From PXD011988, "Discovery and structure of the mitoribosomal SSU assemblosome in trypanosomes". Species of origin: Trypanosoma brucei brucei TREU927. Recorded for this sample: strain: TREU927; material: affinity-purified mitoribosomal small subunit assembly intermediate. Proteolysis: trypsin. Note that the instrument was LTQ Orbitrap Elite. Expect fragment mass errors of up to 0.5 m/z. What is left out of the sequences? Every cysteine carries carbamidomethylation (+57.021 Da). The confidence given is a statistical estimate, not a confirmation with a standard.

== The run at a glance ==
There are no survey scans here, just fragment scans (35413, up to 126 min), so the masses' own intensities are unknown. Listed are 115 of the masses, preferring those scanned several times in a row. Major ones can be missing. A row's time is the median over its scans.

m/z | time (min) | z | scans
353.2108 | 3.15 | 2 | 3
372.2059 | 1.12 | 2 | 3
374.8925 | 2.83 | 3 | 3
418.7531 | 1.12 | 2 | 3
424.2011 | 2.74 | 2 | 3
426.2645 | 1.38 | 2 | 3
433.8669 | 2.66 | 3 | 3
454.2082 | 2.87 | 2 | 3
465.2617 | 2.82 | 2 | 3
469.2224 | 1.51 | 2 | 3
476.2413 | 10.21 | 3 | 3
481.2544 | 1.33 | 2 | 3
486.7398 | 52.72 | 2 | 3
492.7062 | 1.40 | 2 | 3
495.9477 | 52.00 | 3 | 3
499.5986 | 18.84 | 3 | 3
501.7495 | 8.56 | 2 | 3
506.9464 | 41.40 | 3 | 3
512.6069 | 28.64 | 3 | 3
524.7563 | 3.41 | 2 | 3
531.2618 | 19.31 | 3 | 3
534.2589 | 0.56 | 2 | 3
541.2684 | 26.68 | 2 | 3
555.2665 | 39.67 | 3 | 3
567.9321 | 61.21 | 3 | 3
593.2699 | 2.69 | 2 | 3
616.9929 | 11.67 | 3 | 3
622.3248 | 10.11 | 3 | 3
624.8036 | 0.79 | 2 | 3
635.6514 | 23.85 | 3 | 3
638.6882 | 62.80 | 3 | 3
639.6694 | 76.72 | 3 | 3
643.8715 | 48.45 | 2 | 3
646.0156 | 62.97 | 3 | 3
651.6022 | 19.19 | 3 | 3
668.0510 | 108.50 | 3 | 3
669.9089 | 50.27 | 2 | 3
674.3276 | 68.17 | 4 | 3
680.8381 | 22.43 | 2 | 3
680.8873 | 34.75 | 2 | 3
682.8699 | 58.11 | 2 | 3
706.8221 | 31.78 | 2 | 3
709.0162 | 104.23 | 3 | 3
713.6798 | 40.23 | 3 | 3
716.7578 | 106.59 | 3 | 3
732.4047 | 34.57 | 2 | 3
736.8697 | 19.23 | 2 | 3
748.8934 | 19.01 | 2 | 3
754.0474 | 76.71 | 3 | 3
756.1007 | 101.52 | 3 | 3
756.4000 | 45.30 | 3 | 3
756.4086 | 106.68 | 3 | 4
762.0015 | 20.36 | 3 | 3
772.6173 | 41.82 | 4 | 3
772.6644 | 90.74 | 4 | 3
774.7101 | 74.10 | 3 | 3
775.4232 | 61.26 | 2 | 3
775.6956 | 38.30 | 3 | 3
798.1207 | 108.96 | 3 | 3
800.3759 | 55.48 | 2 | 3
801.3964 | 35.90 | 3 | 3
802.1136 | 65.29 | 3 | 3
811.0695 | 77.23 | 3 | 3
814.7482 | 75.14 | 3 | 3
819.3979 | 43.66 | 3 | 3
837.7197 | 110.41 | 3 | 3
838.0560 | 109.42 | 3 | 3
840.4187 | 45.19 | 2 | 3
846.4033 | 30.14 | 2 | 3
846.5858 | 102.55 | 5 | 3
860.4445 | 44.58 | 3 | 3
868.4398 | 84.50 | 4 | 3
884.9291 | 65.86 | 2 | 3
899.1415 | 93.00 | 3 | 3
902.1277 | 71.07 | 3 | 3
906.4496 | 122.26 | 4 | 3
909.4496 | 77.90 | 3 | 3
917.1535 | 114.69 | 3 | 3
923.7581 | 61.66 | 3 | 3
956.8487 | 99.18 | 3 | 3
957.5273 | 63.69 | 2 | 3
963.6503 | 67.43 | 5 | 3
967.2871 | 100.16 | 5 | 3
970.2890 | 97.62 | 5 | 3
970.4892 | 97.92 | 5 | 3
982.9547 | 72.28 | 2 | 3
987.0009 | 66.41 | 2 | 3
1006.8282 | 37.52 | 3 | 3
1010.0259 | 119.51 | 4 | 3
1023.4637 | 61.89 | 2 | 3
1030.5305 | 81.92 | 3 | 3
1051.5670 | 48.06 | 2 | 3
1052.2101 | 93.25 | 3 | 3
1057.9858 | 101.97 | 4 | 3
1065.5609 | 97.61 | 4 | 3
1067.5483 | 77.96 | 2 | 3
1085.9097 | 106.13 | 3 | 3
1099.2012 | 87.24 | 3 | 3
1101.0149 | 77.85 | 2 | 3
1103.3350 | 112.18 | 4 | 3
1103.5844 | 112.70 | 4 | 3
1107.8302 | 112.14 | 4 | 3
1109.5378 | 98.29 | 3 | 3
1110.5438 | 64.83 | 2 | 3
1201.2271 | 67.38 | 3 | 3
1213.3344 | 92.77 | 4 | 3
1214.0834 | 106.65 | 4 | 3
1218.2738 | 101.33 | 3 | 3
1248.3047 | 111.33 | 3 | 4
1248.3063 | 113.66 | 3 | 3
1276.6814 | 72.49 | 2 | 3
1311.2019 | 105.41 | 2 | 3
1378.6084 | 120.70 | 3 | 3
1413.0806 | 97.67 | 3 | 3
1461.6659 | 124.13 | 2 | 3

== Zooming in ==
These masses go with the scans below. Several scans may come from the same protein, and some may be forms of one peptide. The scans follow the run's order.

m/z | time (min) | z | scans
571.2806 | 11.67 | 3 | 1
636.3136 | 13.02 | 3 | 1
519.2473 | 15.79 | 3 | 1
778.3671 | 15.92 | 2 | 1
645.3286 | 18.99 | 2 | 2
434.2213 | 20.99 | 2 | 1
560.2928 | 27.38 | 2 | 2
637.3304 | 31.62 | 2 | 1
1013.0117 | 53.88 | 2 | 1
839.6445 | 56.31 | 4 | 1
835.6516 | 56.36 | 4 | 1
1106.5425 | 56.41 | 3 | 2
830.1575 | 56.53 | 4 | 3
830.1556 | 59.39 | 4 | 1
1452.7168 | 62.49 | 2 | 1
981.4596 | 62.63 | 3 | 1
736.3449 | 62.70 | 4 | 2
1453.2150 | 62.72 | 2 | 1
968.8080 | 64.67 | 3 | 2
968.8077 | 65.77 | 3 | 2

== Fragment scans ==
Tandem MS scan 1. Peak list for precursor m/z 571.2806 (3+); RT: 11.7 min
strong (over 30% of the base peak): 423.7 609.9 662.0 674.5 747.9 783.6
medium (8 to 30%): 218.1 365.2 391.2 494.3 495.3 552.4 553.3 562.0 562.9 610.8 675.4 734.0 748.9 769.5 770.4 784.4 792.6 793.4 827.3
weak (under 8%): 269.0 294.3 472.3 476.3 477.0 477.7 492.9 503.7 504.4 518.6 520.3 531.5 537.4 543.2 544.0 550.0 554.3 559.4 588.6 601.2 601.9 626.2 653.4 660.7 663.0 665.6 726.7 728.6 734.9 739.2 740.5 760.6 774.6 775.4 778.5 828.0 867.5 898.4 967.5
Matched peaks: 218.1 -> y2+, 365.2 -> y3+, 476.3 -> y4-H2O+, 494.3 -> y4+, 537.4 -> b4+, 552.4 -> b9++, 609.9 -> b10++, 674.5 -> b11++, 747.9 -> b12++, 769.5 -> y13-H2O++, 778.5 -> y13++, 783.6 -> b13++
Match: RSHRPPAWDDEFAK
Estimated probability: 99%
From: Uncharacterized protein (Tb11.01.2340, Q383M2)

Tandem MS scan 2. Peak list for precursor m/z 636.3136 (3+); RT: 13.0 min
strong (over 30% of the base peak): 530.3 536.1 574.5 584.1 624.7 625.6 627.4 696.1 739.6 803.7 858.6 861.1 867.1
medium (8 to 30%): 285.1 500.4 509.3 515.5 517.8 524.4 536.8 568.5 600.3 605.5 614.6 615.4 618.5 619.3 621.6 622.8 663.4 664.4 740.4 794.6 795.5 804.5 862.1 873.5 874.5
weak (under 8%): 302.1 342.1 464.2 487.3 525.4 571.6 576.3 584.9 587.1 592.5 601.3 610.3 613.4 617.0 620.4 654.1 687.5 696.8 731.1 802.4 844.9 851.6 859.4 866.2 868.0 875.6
Matched peaks: 302.1 -> b2+, 515.5 -> y8++, 517.8 -> b8++, 536.1 -> y13+++, 574.5 -> y14+++, 584.1 -> y9++, 618.5 -> y10-H2O++, 622.8 -> b10++, 627.4 -> y10++, 654.1 -> b5+, 663.4 -> y5+, 664.4 -> y5+ isotope, 696.1 -> y11++, 739.6 -> y12++, 802.4 -> b13++, 803.7 -> y13++, 861.1 -> y14++, 867.1 -> b14++, 873.5 -> y7+, 874.5 -> y7+ isotope
Match: WDQSHSHRPLPYVER
Estimated probability: 99%
From: Uncharacterized protein (Tb11.01.2340, Q383M2)

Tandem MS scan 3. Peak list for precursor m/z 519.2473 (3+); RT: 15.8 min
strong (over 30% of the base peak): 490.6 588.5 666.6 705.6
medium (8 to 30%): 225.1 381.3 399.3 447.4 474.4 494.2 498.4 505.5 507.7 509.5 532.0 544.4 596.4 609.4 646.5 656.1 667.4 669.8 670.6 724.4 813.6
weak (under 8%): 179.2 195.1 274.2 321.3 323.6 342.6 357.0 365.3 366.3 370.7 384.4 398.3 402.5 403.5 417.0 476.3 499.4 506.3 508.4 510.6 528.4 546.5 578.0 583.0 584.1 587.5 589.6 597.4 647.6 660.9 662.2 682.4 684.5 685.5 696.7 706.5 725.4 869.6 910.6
Against scan 1, the neutral mass is about 156.10 Da lighter. The peaks in common include scan 1's y3+ and y4+. Moved by the same mass, divided by the ion's charge: that scan's b4+ to 381.3 (b3+ here), b9++ to 474.4 (b8++ here), b10++ to 532.0 (b9++ here), b11++ to 596.4 (b10++ here), b12++ to 669.8 (b11++ here).
Matched peaks: 225.1 -> b2+, 365.3 -> y3+, 381.3 -> b3+, 417.0 -> b7++, 474.4 -> b8++, 476.3 -> y4-H2O+, 490.6 -> y12+++, 494.2 -> y4+, 532.0 -> b9++, 588.5 -> y10++, 596.4 -> b10++, 609.4 -> y5+, 646.5 -> b6+, 647.6 -> b6+ isotope, 666.6 -> y11++, 669.8 -> b11++, 705.6 -> b12++, 724.4 -> y6+, 725.4 -> y6+ isotope, 910.6 -> y7+
Match: SHRPPAWDDEFAK
Estimated probability: 99%
From: Uncharacterized protein (Tb11.01.2340, Q383M2)

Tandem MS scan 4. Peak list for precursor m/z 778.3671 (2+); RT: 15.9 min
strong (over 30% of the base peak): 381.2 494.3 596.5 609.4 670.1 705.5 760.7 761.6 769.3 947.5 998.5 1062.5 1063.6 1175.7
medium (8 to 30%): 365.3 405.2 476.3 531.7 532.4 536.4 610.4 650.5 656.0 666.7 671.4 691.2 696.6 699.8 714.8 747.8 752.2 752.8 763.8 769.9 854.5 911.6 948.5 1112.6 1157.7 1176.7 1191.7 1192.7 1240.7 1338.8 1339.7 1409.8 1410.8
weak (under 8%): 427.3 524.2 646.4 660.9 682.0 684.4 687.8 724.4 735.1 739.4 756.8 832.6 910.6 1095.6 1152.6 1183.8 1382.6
The same neutral mass as scan 3, at another charge and at about the same time. Shared peaks include scan 3's b11++, b12++, y3+, y4+, y5+, y6+, y7+ and y11++.
Matched peaks: 365.3 -> y3+, 381.2 -> b3+, 476.3 -> y4-H2O+, 494.3 -> y4+, 596.5 -> b10++, 609.4 -> y5+, 610.4 -> y5+ isotope, 646.4 -> b6+, 666.7 -> y11++, 670.1 -> b11++, 705.5 -> b12++, 724.4 -> y6+, 735.1 -> y12++, 769.3 -> parent-H2O++, 832.6 -> b7+, 910.6 -> y7+, 947.5 -> b8+, 948.5 -> b8+ isotope, 1062.5 -> b9+, 1063.6 -> b9+ isotope, 1157.7 -> y10-H2O+, 1175.7 -> y10+, 1176.7 -> y10+ isotope, 1191.7 -> b10+, 1192.7 -> b10+ isotope, 1338.8 -> b11+, 1339.7 -> b11+ isotope, 1409.8 -> b12+, 1410.8 -> b12+ isotope
Match: SHRPPAWDDEFAK
Estimated probability: 99%
From: Uncharacterized protein (Tb11.01.2340, Q383M2)

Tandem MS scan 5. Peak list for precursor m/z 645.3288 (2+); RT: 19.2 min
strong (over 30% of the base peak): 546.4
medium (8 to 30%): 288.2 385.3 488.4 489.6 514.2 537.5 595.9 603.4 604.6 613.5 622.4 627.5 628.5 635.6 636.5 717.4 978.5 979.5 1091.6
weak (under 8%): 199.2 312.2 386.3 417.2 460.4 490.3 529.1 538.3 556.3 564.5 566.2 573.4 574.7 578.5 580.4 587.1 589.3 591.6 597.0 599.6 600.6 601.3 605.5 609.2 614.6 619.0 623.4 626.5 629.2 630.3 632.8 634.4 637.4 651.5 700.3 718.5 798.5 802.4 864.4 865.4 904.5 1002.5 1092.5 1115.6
Matched peaks: 199.2 -> b2+, 288.2 -> y2+, 312.2 -> b3+, 417.2 -> y3+, 488.4 -> y4+, 537.5 -> y9-H2O++, 546.4 -> y9++, 556.3 -> b5-NH3+, 573.4 -> b5+, 595.9 -> y10++, 603.4 -> y5+, 700.3 -> y6-NH3+, 717.4 -> y6+, 718.5 -> y6+ isotope, 802.4 -> b7+, 864.4 -> y7+, 865.4 -> y7+ isotope, 978.5 -> y8+, 979.5 -> y8+ isotope, 1002.5 -> b9+, 1091.6 -> y9+, 1092.5 -> y9+ isotope, 1115.6 -> b10+
Match: VVLNM(ox)NDAEIR
Estimated probability: 99%
From: Uncharacterized protein (Tb11.01.2340, Q383M2)

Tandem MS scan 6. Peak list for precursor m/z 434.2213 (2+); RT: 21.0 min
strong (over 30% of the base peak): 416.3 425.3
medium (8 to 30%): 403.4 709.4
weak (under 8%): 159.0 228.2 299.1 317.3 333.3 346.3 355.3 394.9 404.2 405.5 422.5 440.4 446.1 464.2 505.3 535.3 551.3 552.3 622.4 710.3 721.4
Matched peaks: 299.1 -> b4-H2O+, 346.3 -> y6-H2O++, 355.3 -> y6++, 425.3 -> parent-H2O++, 446.1 -> b5-H2O+, 464.2 -> b5+, 535.3 -> b6+, 551.3 -> y4+, 552.3 -> y4+ isotope, 622.4 -> y5+, 709.4 -> y6+, 710.3 -> y6+ isotope, 721.4 -> b7+
Match: GTSAFAWK
Estimated probability: 99%
From: Uncharacterized protein (Tb11.01.2340, Q383M2)

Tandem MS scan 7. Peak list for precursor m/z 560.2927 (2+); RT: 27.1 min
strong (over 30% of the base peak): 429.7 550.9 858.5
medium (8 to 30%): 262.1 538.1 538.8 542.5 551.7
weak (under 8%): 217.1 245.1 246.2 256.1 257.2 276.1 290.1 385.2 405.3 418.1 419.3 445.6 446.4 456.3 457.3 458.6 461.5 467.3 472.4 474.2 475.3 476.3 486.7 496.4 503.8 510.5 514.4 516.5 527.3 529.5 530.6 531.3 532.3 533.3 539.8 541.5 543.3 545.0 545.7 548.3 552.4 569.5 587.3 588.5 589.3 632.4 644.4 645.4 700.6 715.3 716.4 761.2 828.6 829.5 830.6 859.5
Matched peaks: 245.1 -> b2-NH3+, 262.1 -> b2+, 276.1 -> y2+, 429.7 -> y8++, 550.9 -> parent-H2O++, 632.4 -> y6+, 858.5 -> y8+, 859.5 -> y8+ isotope
Match: FNPESVGLTR
Estimated probability: 98%
From: Uncharacterized protein (Tb11.01.2340, Q383M2)

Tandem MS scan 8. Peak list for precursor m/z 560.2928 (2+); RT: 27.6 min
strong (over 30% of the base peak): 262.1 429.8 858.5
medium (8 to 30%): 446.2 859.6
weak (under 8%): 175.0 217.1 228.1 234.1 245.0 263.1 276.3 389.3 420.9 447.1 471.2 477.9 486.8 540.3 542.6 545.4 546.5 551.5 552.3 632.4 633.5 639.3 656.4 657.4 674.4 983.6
Same precursor as scan 7. Recurring here: that scan's b2+, y2+, y6+, y8+ and y8++.
Matched peaks: 245.0 -> b2-NH3+, 262.1 -> b2+, 276.3 -> y2+, 389.3 -> y3+, 420.9 -> y8-H2O++, 429.8 -> y8++, 446.2 -> y4+, 447.1 -> y4+ isotope, 471.2 -> b4-NH3+, 486.8 -> y9++, 545.4 -> y5+, 546.5 -> y5+ isotope, 551.5 -> parent-H2O++, 632.4 -> y6+, 633.5 -> y6+ isotope, 656.4 -> b6-H2O+, 674.4 -> b6+, 858.5 -> y8+, 859.6 -> y8+ isotope
Match: FNPESVGLTR
Estimated probability: 99%
From: Uncharacterized protein (Tb11.01.2340, Q383M2)

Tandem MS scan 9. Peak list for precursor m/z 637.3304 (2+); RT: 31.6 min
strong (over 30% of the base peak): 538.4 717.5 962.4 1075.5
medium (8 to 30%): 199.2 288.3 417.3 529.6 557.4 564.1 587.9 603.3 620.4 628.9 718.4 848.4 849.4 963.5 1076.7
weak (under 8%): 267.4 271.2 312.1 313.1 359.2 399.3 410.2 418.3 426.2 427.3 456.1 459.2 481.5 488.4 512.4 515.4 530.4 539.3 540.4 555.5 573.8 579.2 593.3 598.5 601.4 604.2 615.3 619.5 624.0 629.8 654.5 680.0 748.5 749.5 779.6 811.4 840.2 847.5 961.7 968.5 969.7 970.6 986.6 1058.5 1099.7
Relative to scan 5, the neutral mass is about 16.00 Da lighter. Shared peaks include scan 5's b2+, y2+, y3+, y4+, y5+ and y6+. Moved by the same mass: scan 5's b5+ to 557.4, b9+ to 986.6, b10+ to 1099.7, y7+ to 848.4, y8+ to 962.4.
Matched peaks: 199.2 -> b2+, 271.2 -> y2-NH3+, 288.3 -> y2+, 359.2 -> y6++, 399.3 -> y3-H2O+, 417.3 -> y3+, 418.3 -> y3+ isotope, 426.2 -> b4+, 488.4 -> y4+, 538.4 -> y9++, 557.4 -> b5+, 587.9 -> y10++, 603.3 -> y5+, 604.2 -> y5+ isotope, 717.5 -> y6+, 718.4 -> y6+ isotope, 848.4 -> y7+, 849.4 -> y7+ isotope, 962.4 -> y8+, 963.5 -> y8+ isotope, 968.5 -> b9-H2O+, 986.6 -> b9+, 1058.5 -> y9-NH3+, 1075.5 -> y9+, 1076.7 -> y9+ isotope, 1099.7 -> b10+
Match: VVLNMNDAEIR
Estimated probability: 99%
From: Uncharacterized protein (Tb11.01.2340, Q383M2)

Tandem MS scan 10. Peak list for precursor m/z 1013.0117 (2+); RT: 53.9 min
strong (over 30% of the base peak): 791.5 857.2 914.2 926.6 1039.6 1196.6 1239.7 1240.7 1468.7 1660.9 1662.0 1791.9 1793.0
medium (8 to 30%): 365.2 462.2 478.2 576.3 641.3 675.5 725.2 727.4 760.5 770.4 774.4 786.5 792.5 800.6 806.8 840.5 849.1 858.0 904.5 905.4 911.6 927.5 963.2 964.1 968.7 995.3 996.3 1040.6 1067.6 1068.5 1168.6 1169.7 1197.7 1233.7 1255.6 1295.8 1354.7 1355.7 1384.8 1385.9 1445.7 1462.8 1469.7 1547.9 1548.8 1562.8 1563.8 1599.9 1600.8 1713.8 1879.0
Relative to scan 9, the neutral mass is about 751.36 Da heavier. Shifted by that mass: scan 9's y2+ to 1039.6 (y8+ here), y3+ to 1168.6 (y9+ here), y4+ to 1239.7 (y10+ here), y5+ to 1354.7 (y11+ here), y6+ to 1468.7 (y12+ here).
Matched peaks: 365.2 -> y3+, 478.2 -> y4+, 641.3 -> y5+, 770.4 -> y6+, 774.4 -> b13++, 786.5 -> b7+, 791.5 -> y13-H2O++, 800.6 -> y13++, 840.5 -> b8-NH3+, 857.2 -> y14++ or b8+, 914.2 -> y15++, 926.6 -> y7+, 927.5 -> y7+ isotope, 1039.6 -> y8+, 1040.6 -> y8+ isotope, 1168.6 -> y9+, 1169.7 -> y9+ isotope, 1239.7 -> y10+, 1240.7 -> y10+ isotope, 1255.6 -> b11+, 1354.7 -> y11+, 1355.7 -> y11+ isotope, 1384.8 -> b12+, 1385.9 -> b12+ isotope, 1468.7 -> y12+, 1469.7 -> y12+ isotope, 1599.9 -> y13+, 1600.8 -> y13+ isotope, 1660.9 -> b14+, 1662.0 -> b14+ isotope, 1713.8 -> y14+, 1791.9 -> b15+, 1793.0 -> b15+ isotope, 1879.0 -> b16+
Match: VVLNMNDAEIREYLMSK
Estimated probability: 99%
From: Uncharacterized protein (Tb11.01.2340, Q383M2)

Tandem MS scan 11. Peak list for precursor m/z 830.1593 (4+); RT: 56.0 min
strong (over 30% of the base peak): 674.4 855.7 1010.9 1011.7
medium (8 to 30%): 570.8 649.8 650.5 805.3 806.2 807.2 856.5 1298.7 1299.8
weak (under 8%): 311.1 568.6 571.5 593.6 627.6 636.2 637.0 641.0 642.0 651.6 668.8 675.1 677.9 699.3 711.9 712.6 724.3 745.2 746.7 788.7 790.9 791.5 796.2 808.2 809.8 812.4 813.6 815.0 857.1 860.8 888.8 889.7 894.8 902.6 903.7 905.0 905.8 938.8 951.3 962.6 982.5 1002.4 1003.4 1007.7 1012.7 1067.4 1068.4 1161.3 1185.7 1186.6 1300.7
Matched peaks: 570.8 -> y15+++, 649.8 -> b9++, 674.4 -> y18+++, 805.3 -> b12++, 807.2 -> y14++, 855.7 -> y15++, 905.0 -> y16++, 1010.9 -> y18++, 1298.7 -> b9+ or y11-NH3+
Match: WWHTQYPWLPNVPPEAAQIDEAQKQER
Estimated probability: 99%
From: Uncharacterized protein (Tb11.01.2340, Q383M2)

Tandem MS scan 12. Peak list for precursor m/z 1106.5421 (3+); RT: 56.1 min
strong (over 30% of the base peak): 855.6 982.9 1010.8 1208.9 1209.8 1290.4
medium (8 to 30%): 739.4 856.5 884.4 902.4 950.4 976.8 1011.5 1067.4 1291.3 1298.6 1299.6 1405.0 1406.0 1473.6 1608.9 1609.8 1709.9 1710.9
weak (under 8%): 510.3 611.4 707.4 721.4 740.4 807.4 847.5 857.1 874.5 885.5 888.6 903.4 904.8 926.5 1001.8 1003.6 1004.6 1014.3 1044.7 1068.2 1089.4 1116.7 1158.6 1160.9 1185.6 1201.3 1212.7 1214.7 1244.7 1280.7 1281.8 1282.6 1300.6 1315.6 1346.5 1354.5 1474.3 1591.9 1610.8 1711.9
Matched peaks: 510.3 -> b3+, 611.4 -> b4+, 721.4 -> b5-H2O+, 739.4 -> b5+, 740.4 -> b5+ isotope, 855.6 -> y15++, 884.4 -> b6-H2O+, 888.6 -> y7+, 902.4 -> b6+, 903.4 -> b6+ isotope, 982.9 -> y25+++, 1003.6 -> y8+, 1004.6 -> y8+ isotope, 1010.8 -> y18++, 1067.4 -> y19++, 1116.7 -> y9+, 1185.6 -> b8+, 1208.9 -> y21++, 1244.7 -> y10+, 1290.4 -> y22++, 1298.6 -> b9+, 1299.6 -> b9+ isotope, 1405.0 -> y24++, 1473.6 -> y25++, 1591.9 -> b12-NH3+, 1608.9 -> b12+, 1609.8 -> b12+ isotope, 1709.9 -> y15+, 1710.9 -> y15+ isotope
Match: WWHTQYPWLPNVPPEAAQIDEAQKQER
Estimated probability: 99%
From: Uncharacterized protein (Tb11.01.2340, Q383M2)

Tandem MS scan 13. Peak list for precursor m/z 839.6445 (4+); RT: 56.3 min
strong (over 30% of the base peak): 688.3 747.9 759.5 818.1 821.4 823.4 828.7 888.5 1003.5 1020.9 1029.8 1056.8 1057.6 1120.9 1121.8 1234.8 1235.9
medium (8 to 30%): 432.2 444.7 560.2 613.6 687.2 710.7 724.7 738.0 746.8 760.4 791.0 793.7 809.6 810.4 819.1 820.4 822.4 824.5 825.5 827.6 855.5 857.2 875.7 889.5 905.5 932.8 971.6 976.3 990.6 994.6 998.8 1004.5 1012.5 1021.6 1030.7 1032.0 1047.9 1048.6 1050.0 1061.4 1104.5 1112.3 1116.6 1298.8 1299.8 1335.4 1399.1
Compared with scan 12, the neutral mass is about 37.94 Da heavier. Shared peaks include scan 12's y7+, y8+ and y9+. Shifted by that mass, divided by the ion's charge: that scan's y18++ to 1029.8.
Matched peaks: 432.2 -> y3+, 560.2 -> y4+, 688.3 -> y5+, 724.7 -> y19+++, 759.5 -> y6+, 760.4 -> y6+ isotope, 888.5 -> y7+, 1003.5 -> y8+, 1004.5 -> y8+ isotope, 1029.8 -> y18++, 1056.8 -> b17++, 1116.6 -> y9+, 1120.9 -> b18++, 1234.8 -> b20++
Match: WWHTQYPWLPNVPPEAAQIDEAQKQER and a calcium ion in place of two protons (+37.947 Da), position not fixed by the fragments
Estimated probability: 90%
From: Uncharacterized protein (Tb11.01.2340, Q383M2)

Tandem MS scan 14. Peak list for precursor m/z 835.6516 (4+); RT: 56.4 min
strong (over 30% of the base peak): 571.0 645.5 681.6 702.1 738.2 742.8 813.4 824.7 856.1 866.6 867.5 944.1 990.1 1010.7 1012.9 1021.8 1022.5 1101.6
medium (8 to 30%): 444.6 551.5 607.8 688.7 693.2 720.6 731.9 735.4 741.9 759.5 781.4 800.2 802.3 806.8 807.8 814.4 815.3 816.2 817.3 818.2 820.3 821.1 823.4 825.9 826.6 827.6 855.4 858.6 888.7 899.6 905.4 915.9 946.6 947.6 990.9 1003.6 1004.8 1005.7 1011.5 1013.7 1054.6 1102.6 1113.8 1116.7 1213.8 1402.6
Matched peaks: no ion series assigned
Match: not identified

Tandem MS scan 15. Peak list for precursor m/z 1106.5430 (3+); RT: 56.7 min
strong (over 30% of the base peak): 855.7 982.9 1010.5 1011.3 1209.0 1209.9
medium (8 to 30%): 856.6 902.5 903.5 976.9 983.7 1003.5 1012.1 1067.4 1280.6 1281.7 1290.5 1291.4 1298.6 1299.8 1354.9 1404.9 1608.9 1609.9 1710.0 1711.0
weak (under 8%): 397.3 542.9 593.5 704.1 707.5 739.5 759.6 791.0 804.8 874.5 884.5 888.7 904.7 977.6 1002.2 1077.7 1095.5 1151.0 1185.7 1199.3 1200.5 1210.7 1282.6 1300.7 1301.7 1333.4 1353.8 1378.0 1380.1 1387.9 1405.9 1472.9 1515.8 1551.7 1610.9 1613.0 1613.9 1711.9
Same precursor as scan 12. Recurring here: that scan's y15+, y15++, y18++, y19++, y21++, y22++, y24++ and y25+++.
Matched peaks: 739.5 -> b5+, 759.6 -> y6+, 855.7 -> y15++, 874.5 -> a6+, 884.5 -> b6-H2O+, 888.7 -> y7+, 976.9 -> y25-H2O+++ or y25-NH3+++, 982.9 -> y25+++, 1003.5 -> y8+, 1010.5 -> y18++, 1067.4 -> y19++, 1185.7 -> b8+, 1209.0 -> y21++, 1290.5 -> y22++, 1298.6 -> b9+, 1404.9 -> y24++, 1515.8 -> y13+, 1608.9 -> b12+, 1710.0 -> y15+, 1711.0 -> y15+ isotope
Match: WWHTQYPWLPNVPPEAAQIDEAQKQER
Estimated probability: 99%
From: Uncharacterized protein (Tb11.01.2340, Q383M2)

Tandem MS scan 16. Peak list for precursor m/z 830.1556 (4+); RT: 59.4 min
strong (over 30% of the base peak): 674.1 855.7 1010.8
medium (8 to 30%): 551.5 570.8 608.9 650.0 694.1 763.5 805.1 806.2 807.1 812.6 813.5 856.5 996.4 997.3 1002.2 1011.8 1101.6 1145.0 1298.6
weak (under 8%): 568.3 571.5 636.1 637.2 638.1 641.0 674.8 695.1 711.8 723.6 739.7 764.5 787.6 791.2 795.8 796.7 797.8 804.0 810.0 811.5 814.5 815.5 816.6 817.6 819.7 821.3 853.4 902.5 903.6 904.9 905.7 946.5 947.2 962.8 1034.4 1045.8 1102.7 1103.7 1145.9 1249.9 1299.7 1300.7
Same neutral mass as scan 12, in a different charge state, but 3 min later. Recurring here: scan 12's b9+, y15++ and y18++.
Matched peaks: 570.8 -> y15+++, 650.0 -> b9++, 674.1 -> y18+++, 694.1 -> y12++, 805.1 -> b12++, 807.1 -> y14++, 855.7 -> y15++, 1002.2 -> b16++, 1010.8 -> y18++, 1101.6 -> b18++, 1298.6 -> b9+, 1299.7 -> b9+ isotope
Match: WWHTQYPWLPNVPPEAAQIDEAQKQER
Estimated probability: 90%
From: Uncharacterized protein (Tb11.01.2340, Q383M2)

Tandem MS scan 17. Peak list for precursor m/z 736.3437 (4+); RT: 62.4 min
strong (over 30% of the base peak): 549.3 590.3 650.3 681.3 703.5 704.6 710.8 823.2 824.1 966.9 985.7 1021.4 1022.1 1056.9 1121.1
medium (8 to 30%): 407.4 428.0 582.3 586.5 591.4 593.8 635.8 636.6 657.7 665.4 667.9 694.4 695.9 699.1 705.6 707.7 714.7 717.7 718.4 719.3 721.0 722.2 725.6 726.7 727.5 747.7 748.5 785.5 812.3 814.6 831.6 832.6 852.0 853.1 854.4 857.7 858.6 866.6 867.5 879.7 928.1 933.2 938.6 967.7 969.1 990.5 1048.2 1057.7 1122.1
Matched peaks: 590.3 -> y5+, 591.4 -> y5+ isotope, 650.3 -> b9++, 667.9 -> y12++, 703.5 -> y6+, 717.7 -> y13++, 823.2 -> y15++, 831.6 -> y7+, 879.7 -> y16++, 985.7 -> b15++, 1021.4 -> y18++ or b16++, 1056.9 -> b17++
Match: WWHTQYPWLPNVPPEAAQIDEAQK with a calcium ion in place of two protons (+37.947 Da); the site is not settled
Estimated probability: 40%
Other candidates: other (60%)
From: Uncharacterized protein (Tb11.01.2340, Q383M2), if the peptide is right

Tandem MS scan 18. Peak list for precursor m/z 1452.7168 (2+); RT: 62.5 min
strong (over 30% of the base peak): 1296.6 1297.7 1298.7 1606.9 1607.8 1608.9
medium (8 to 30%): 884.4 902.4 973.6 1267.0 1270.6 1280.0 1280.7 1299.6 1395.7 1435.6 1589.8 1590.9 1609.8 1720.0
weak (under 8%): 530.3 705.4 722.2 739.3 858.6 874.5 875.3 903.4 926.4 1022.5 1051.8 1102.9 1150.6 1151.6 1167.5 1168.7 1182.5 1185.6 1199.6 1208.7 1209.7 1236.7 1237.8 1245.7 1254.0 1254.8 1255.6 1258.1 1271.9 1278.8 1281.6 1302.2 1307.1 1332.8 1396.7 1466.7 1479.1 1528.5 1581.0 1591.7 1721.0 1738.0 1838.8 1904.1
Relative to scan 12, this peptide measures about 413.19 Da lighter. Shared peaks include that scan's b5+, b8+, b9+ and b12+. Shifted by that mass, divided by the ion's charge: scan 12's y15+ to 1296.6 (y12+ here), y25++ to 1267.0 (y22++ here).
Matched peaks: 722.2 -> b5-NH3+, 739.3 -> b5+, 874.5 -> a6+, 884.4 -> b6-H2O+, 902.4 -> b6+ or y8+, 973.6 -> y9+, 1167.5 -> b8-H2O+, 1168.7 -> b8-NH3+, 1185.6 -> b8+, 1199.6 -> y11+, 1267.0 -> y22++, 1270.6 -> a9+, 1278.8 -> y12-H2O+, 1280.7 -> b9-H2O+, 1296.6 -> y12+, 1297.7 -> y12+ isotope, 1298.7 -> b9+, 1299.6 -> b9+ isotope, 1395.7 -> b10+ or y13+, 1589.8 -> y15-NH3+, 1606.9 -> y15+, 1607.8 -> y15+ isotope, 1608.9 -> b12+, 1609.8 -> b12+ isotope, 1720.0 -> y16+, 1721.0 -> y16+ isotope
Match: WWHTQYPWLPNVPPEAAQIDEAQK
Estimated probability: 90%
From: Uncharacterized protein (Tb11.01.2340, Q383M2)

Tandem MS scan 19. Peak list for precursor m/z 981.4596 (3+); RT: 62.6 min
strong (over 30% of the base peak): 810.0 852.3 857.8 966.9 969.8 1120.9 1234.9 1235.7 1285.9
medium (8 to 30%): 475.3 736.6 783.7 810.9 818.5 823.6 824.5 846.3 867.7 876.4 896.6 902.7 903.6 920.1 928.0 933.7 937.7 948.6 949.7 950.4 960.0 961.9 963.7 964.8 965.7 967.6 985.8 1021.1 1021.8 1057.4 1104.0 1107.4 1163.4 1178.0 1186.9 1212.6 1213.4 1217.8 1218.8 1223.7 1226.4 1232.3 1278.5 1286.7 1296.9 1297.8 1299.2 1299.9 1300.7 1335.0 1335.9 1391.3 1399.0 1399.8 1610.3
Matched peaks: no ion series assigned
Match: not identified

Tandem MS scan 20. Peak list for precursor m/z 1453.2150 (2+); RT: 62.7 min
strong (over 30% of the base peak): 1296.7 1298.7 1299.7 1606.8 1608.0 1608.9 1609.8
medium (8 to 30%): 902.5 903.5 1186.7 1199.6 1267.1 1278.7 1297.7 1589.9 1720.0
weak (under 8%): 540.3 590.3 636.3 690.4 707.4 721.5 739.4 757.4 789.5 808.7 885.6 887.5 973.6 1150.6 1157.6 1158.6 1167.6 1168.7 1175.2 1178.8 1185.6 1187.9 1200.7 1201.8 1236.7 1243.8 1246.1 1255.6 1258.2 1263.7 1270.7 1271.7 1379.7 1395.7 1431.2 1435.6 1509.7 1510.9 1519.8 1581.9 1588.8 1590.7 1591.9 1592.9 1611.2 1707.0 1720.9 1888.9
Matched peaks: 590.3 -> y5+, 721.5 -> b5-H2O+, 739.4 -> b5+, 902.5 -> b6+ or y8+, 973.6 -> y9+, 1157.6 -> a8+, 1167.6 -> b8-H2O+, 1185.6 -> b8+, 1199.6 -> y11+, 1200.7 -> y11+ isotope, 1267.1 -> y22++, 1270.7 -> a9+, 1278.7 -> y12-H2O+, 1296.7 -> y12+, 1297.7 -> y12+ isotope, 1298.7 -> b9+, 1299.7 -> b9+ isotope, 1588.8 -> y15-H2O+, 1589.9 -> y15-NH3+, 1591.9 -> b12-NH3+, 1592.9 -> b12-NH3+ isotope, 1606.8 -> y15+, 1608.0 -> y15+ isotope, 1608.9 -> b12+, 1609.8 -> b12+ isotope, 1720.0 -> y16+, 1720.9 -> y16+ isotope, 1888.9 -> y17-NH3+
Match: WWHTQYPWLPNVPPEAAQIDEAQK isolated at M+1
Estimated probability: 95%
From: Uncharacterized protein (Tb11.01.2340, Q383M2)

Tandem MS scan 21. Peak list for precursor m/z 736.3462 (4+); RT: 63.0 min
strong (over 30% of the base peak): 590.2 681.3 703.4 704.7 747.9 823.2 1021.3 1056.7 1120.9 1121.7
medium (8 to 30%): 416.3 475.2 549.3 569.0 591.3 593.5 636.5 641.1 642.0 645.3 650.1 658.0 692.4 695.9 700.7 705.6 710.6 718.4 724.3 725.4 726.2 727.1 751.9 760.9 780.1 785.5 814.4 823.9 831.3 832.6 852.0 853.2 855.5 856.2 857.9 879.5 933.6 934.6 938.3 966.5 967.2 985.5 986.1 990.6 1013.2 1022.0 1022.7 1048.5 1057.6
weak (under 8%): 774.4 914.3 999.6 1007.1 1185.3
Compared with scan 12, this peptide measures about 375.25 Da lighter. The peaks in common include that scan's b8+. Shifted by that mass, divided by the ion's charge: scan 12's y18++ to 823.2 (y15++ here), y19++ to 879.5 (y16++ here).
Matched peaks: 416.3 -> y7++, 475.2 -> y4+, 590.2 -> y5+, 591.3 -> y5+ isotope, 703.4 -> y6+, 774.4 -> y14++, 823.2 -> y15++, 831.3 -> y7+, 879.5 -> y16++, 985.5 -> b15++, 999.6 -> b7+, 1021.3 -> y18++ or b16++, 1056.7 -> b17++, 1120.9 -> b18++, 1185.3 -> b8+
Match: WWHTQYPWLPNVPPEAAQIDEAQK with a potassium ion in place of a proton (+37.956 Da); the site is not settled
Estimated probability: 90%
From: Uncharacterized protein (Tb11.01.2340, Q383M2)

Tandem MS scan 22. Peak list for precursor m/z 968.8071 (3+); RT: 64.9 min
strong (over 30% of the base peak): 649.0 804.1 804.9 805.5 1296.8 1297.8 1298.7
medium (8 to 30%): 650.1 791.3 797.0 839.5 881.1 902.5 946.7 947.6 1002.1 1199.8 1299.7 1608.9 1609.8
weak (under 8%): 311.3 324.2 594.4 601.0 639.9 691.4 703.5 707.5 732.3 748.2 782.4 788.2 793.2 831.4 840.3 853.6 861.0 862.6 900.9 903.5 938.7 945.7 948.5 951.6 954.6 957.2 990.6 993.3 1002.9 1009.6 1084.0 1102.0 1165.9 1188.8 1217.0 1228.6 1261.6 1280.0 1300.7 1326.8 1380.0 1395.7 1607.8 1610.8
Same neutral mass as scan 18, at another charge, but 2 min later. Shared peaks include scan 18's b12+, y11+ and y12+.
Matched peaks: 639.9 -> y12-H2O++, 649.0 -> y12++, 703.5 -> y6+, 804.1 -> y15++, 804.9 -> b12++, 831.4 -> y7+, 853.6 -> b13++, 902.5 -> b6+ or y8+, 1002.1 -> b16++ or y18++, 1084.0 -> y19++, 1199.8 -> y11+, 1296.8 -> y12+, 1297.8 -> y12+ isotope, 1380.0 -> b23++, 1608.9 -> b12+, 1609.8 -> b12+ isotope
Match: WWHTQYPWLPNVPPEAAQIDEAQK
Estimated probability: 90%
From: Uncharacterized protein (Tb11.01.2340, Q383M2)

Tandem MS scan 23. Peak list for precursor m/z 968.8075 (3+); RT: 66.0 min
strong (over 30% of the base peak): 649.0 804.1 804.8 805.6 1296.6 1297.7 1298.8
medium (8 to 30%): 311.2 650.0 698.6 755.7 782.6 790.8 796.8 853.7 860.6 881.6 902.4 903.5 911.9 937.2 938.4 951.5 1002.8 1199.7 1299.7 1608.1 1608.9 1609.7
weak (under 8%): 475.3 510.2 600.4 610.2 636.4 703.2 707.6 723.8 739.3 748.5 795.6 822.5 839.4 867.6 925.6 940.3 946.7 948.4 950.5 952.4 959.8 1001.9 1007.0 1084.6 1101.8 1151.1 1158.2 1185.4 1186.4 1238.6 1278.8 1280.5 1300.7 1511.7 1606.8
Same precursor as scan 22. The peaks in common include scan 22's b12+, b13++, y11+, y12+, y12++ and y15++.
Matched peaks: 475.3 -> y4+, 510.2 -> b3+, 600.4 -> y11++, 649.0 -> y12++, 698.6 -> y13++ or b10++, 739.3 -> b5+, 755.7 -> y14++ or b11++, 804.1 -> y15++, 853.7 -> b13++, 860.6 -> y16++, 902.4 -> b6+, 903.5 -> b6+ isotope, 1084.6 -> y10-H2O+, 1101.8 -> b18++, 1158.2 -> b19++, 1199.7 -> y11+, 1296.6 -> y12+, 1297.7 -> y12+ isotope, 1298.8 -> b9+, 1299.7 -> b9+ isotope, 1606.8 -> y15+, 1608.9 -> b12+, 1609.7 -> b12+ isotope
Match: WWHTQYPWLPNVPPEAAQIDEAQK
Estimated probability: 99%
From: Uncharacterized protein (Tb11.01.2340, Q383M2)

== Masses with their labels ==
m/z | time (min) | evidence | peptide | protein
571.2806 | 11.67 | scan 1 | RSHRPPAWDDEFAK | Uncharacterized protein (Q383M2)
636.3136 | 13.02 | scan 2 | WDQSHSHRPLPYVER | Uncharacterized protein (Q383M2)
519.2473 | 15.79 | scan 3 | SHRPPAWDDEFAK | Uncharacterized protein (Q383M2)
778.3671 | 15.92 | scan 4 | SHRPPAWDDEFAK | Uncharacterized protein (Q383M2)
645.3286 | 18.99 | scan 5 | VVLNM(ox)NDAEIR | Uncharacterized protein (Q383M2)
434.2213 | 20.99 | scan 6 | GTSAFAWK | Uncharacterized protein (Q383M2)
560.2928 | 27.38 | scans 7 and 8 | FNPESVGLTR | Uncharacterized protein (Q383M2)
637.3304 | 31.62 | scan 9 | VVLNMNDAEIR | Uncharacterized protein (Q383M2)
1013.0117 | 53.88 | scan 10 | VVLNMNDAEIREYLMSK | Uncharacterized protein (Q383M2)
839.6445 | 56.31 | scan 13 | WWHTQYPWLPNVPPEAAQIDEAQKQER with a calcium ion in place of two protons (+37.947 Da) (unlocalised) | Uncharacterized protein (Q383M2)
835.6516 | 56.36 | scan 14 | unknown | -
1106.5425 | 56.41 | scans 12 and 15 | WWHTQYPWLPNVPPEAAQIDEAQKQER | Uncharacterized protein (Q383M2)
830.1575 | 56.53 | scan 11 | WWHTQYPWLPNVPPEAAQIDEAQKQER | Uncharacterized protein (Q383M2)
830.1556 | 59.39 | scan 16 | WWHTQYPWLPNVPPEAAQIDEAQKQER | Uncharacterized protein (Q383M2)
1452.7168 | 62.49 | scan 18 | WWHTQYPWLPNVPPEAAQIDEAQK | Uncharacterized protein (Q383M2)
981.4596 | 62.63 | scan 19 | unknown | -
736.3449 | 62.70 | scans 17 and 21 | WWHTQYPWLPNVPPEAAQIDEAQK and a potassium ion in place of a proton (+37.956 Da), position not fixed by the fragments | Uncharacterized protein (Q383M2)
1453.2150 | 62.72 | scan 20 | WWHTQYPWLPNVPPEAAQIDEAQK isolated at M+1 | Uncharacterized protein (Q383M2)
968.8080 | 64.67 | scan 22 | WWHTQYPWLPNVPPEAAQIDEAQK | Uncharacterized protein (Q383M2)
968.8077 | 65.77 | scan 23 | WWHTQYPWLPNVPPEAAQIDEAQK | Uncharacterized protein (Q383M2)

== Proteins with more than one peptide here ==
- Scans 1, 2, 3, 4, 5, 6, 7, 8, 9, 10, 11, 12, 13, 15, 16, 18, 20, 21, 22 and 23: 9 peptides of Uncharacterized protein (Tb11.01.2340, Q383M2). These scans cover residues 43-133 of its 333 residues. Scan 17 may belong here too.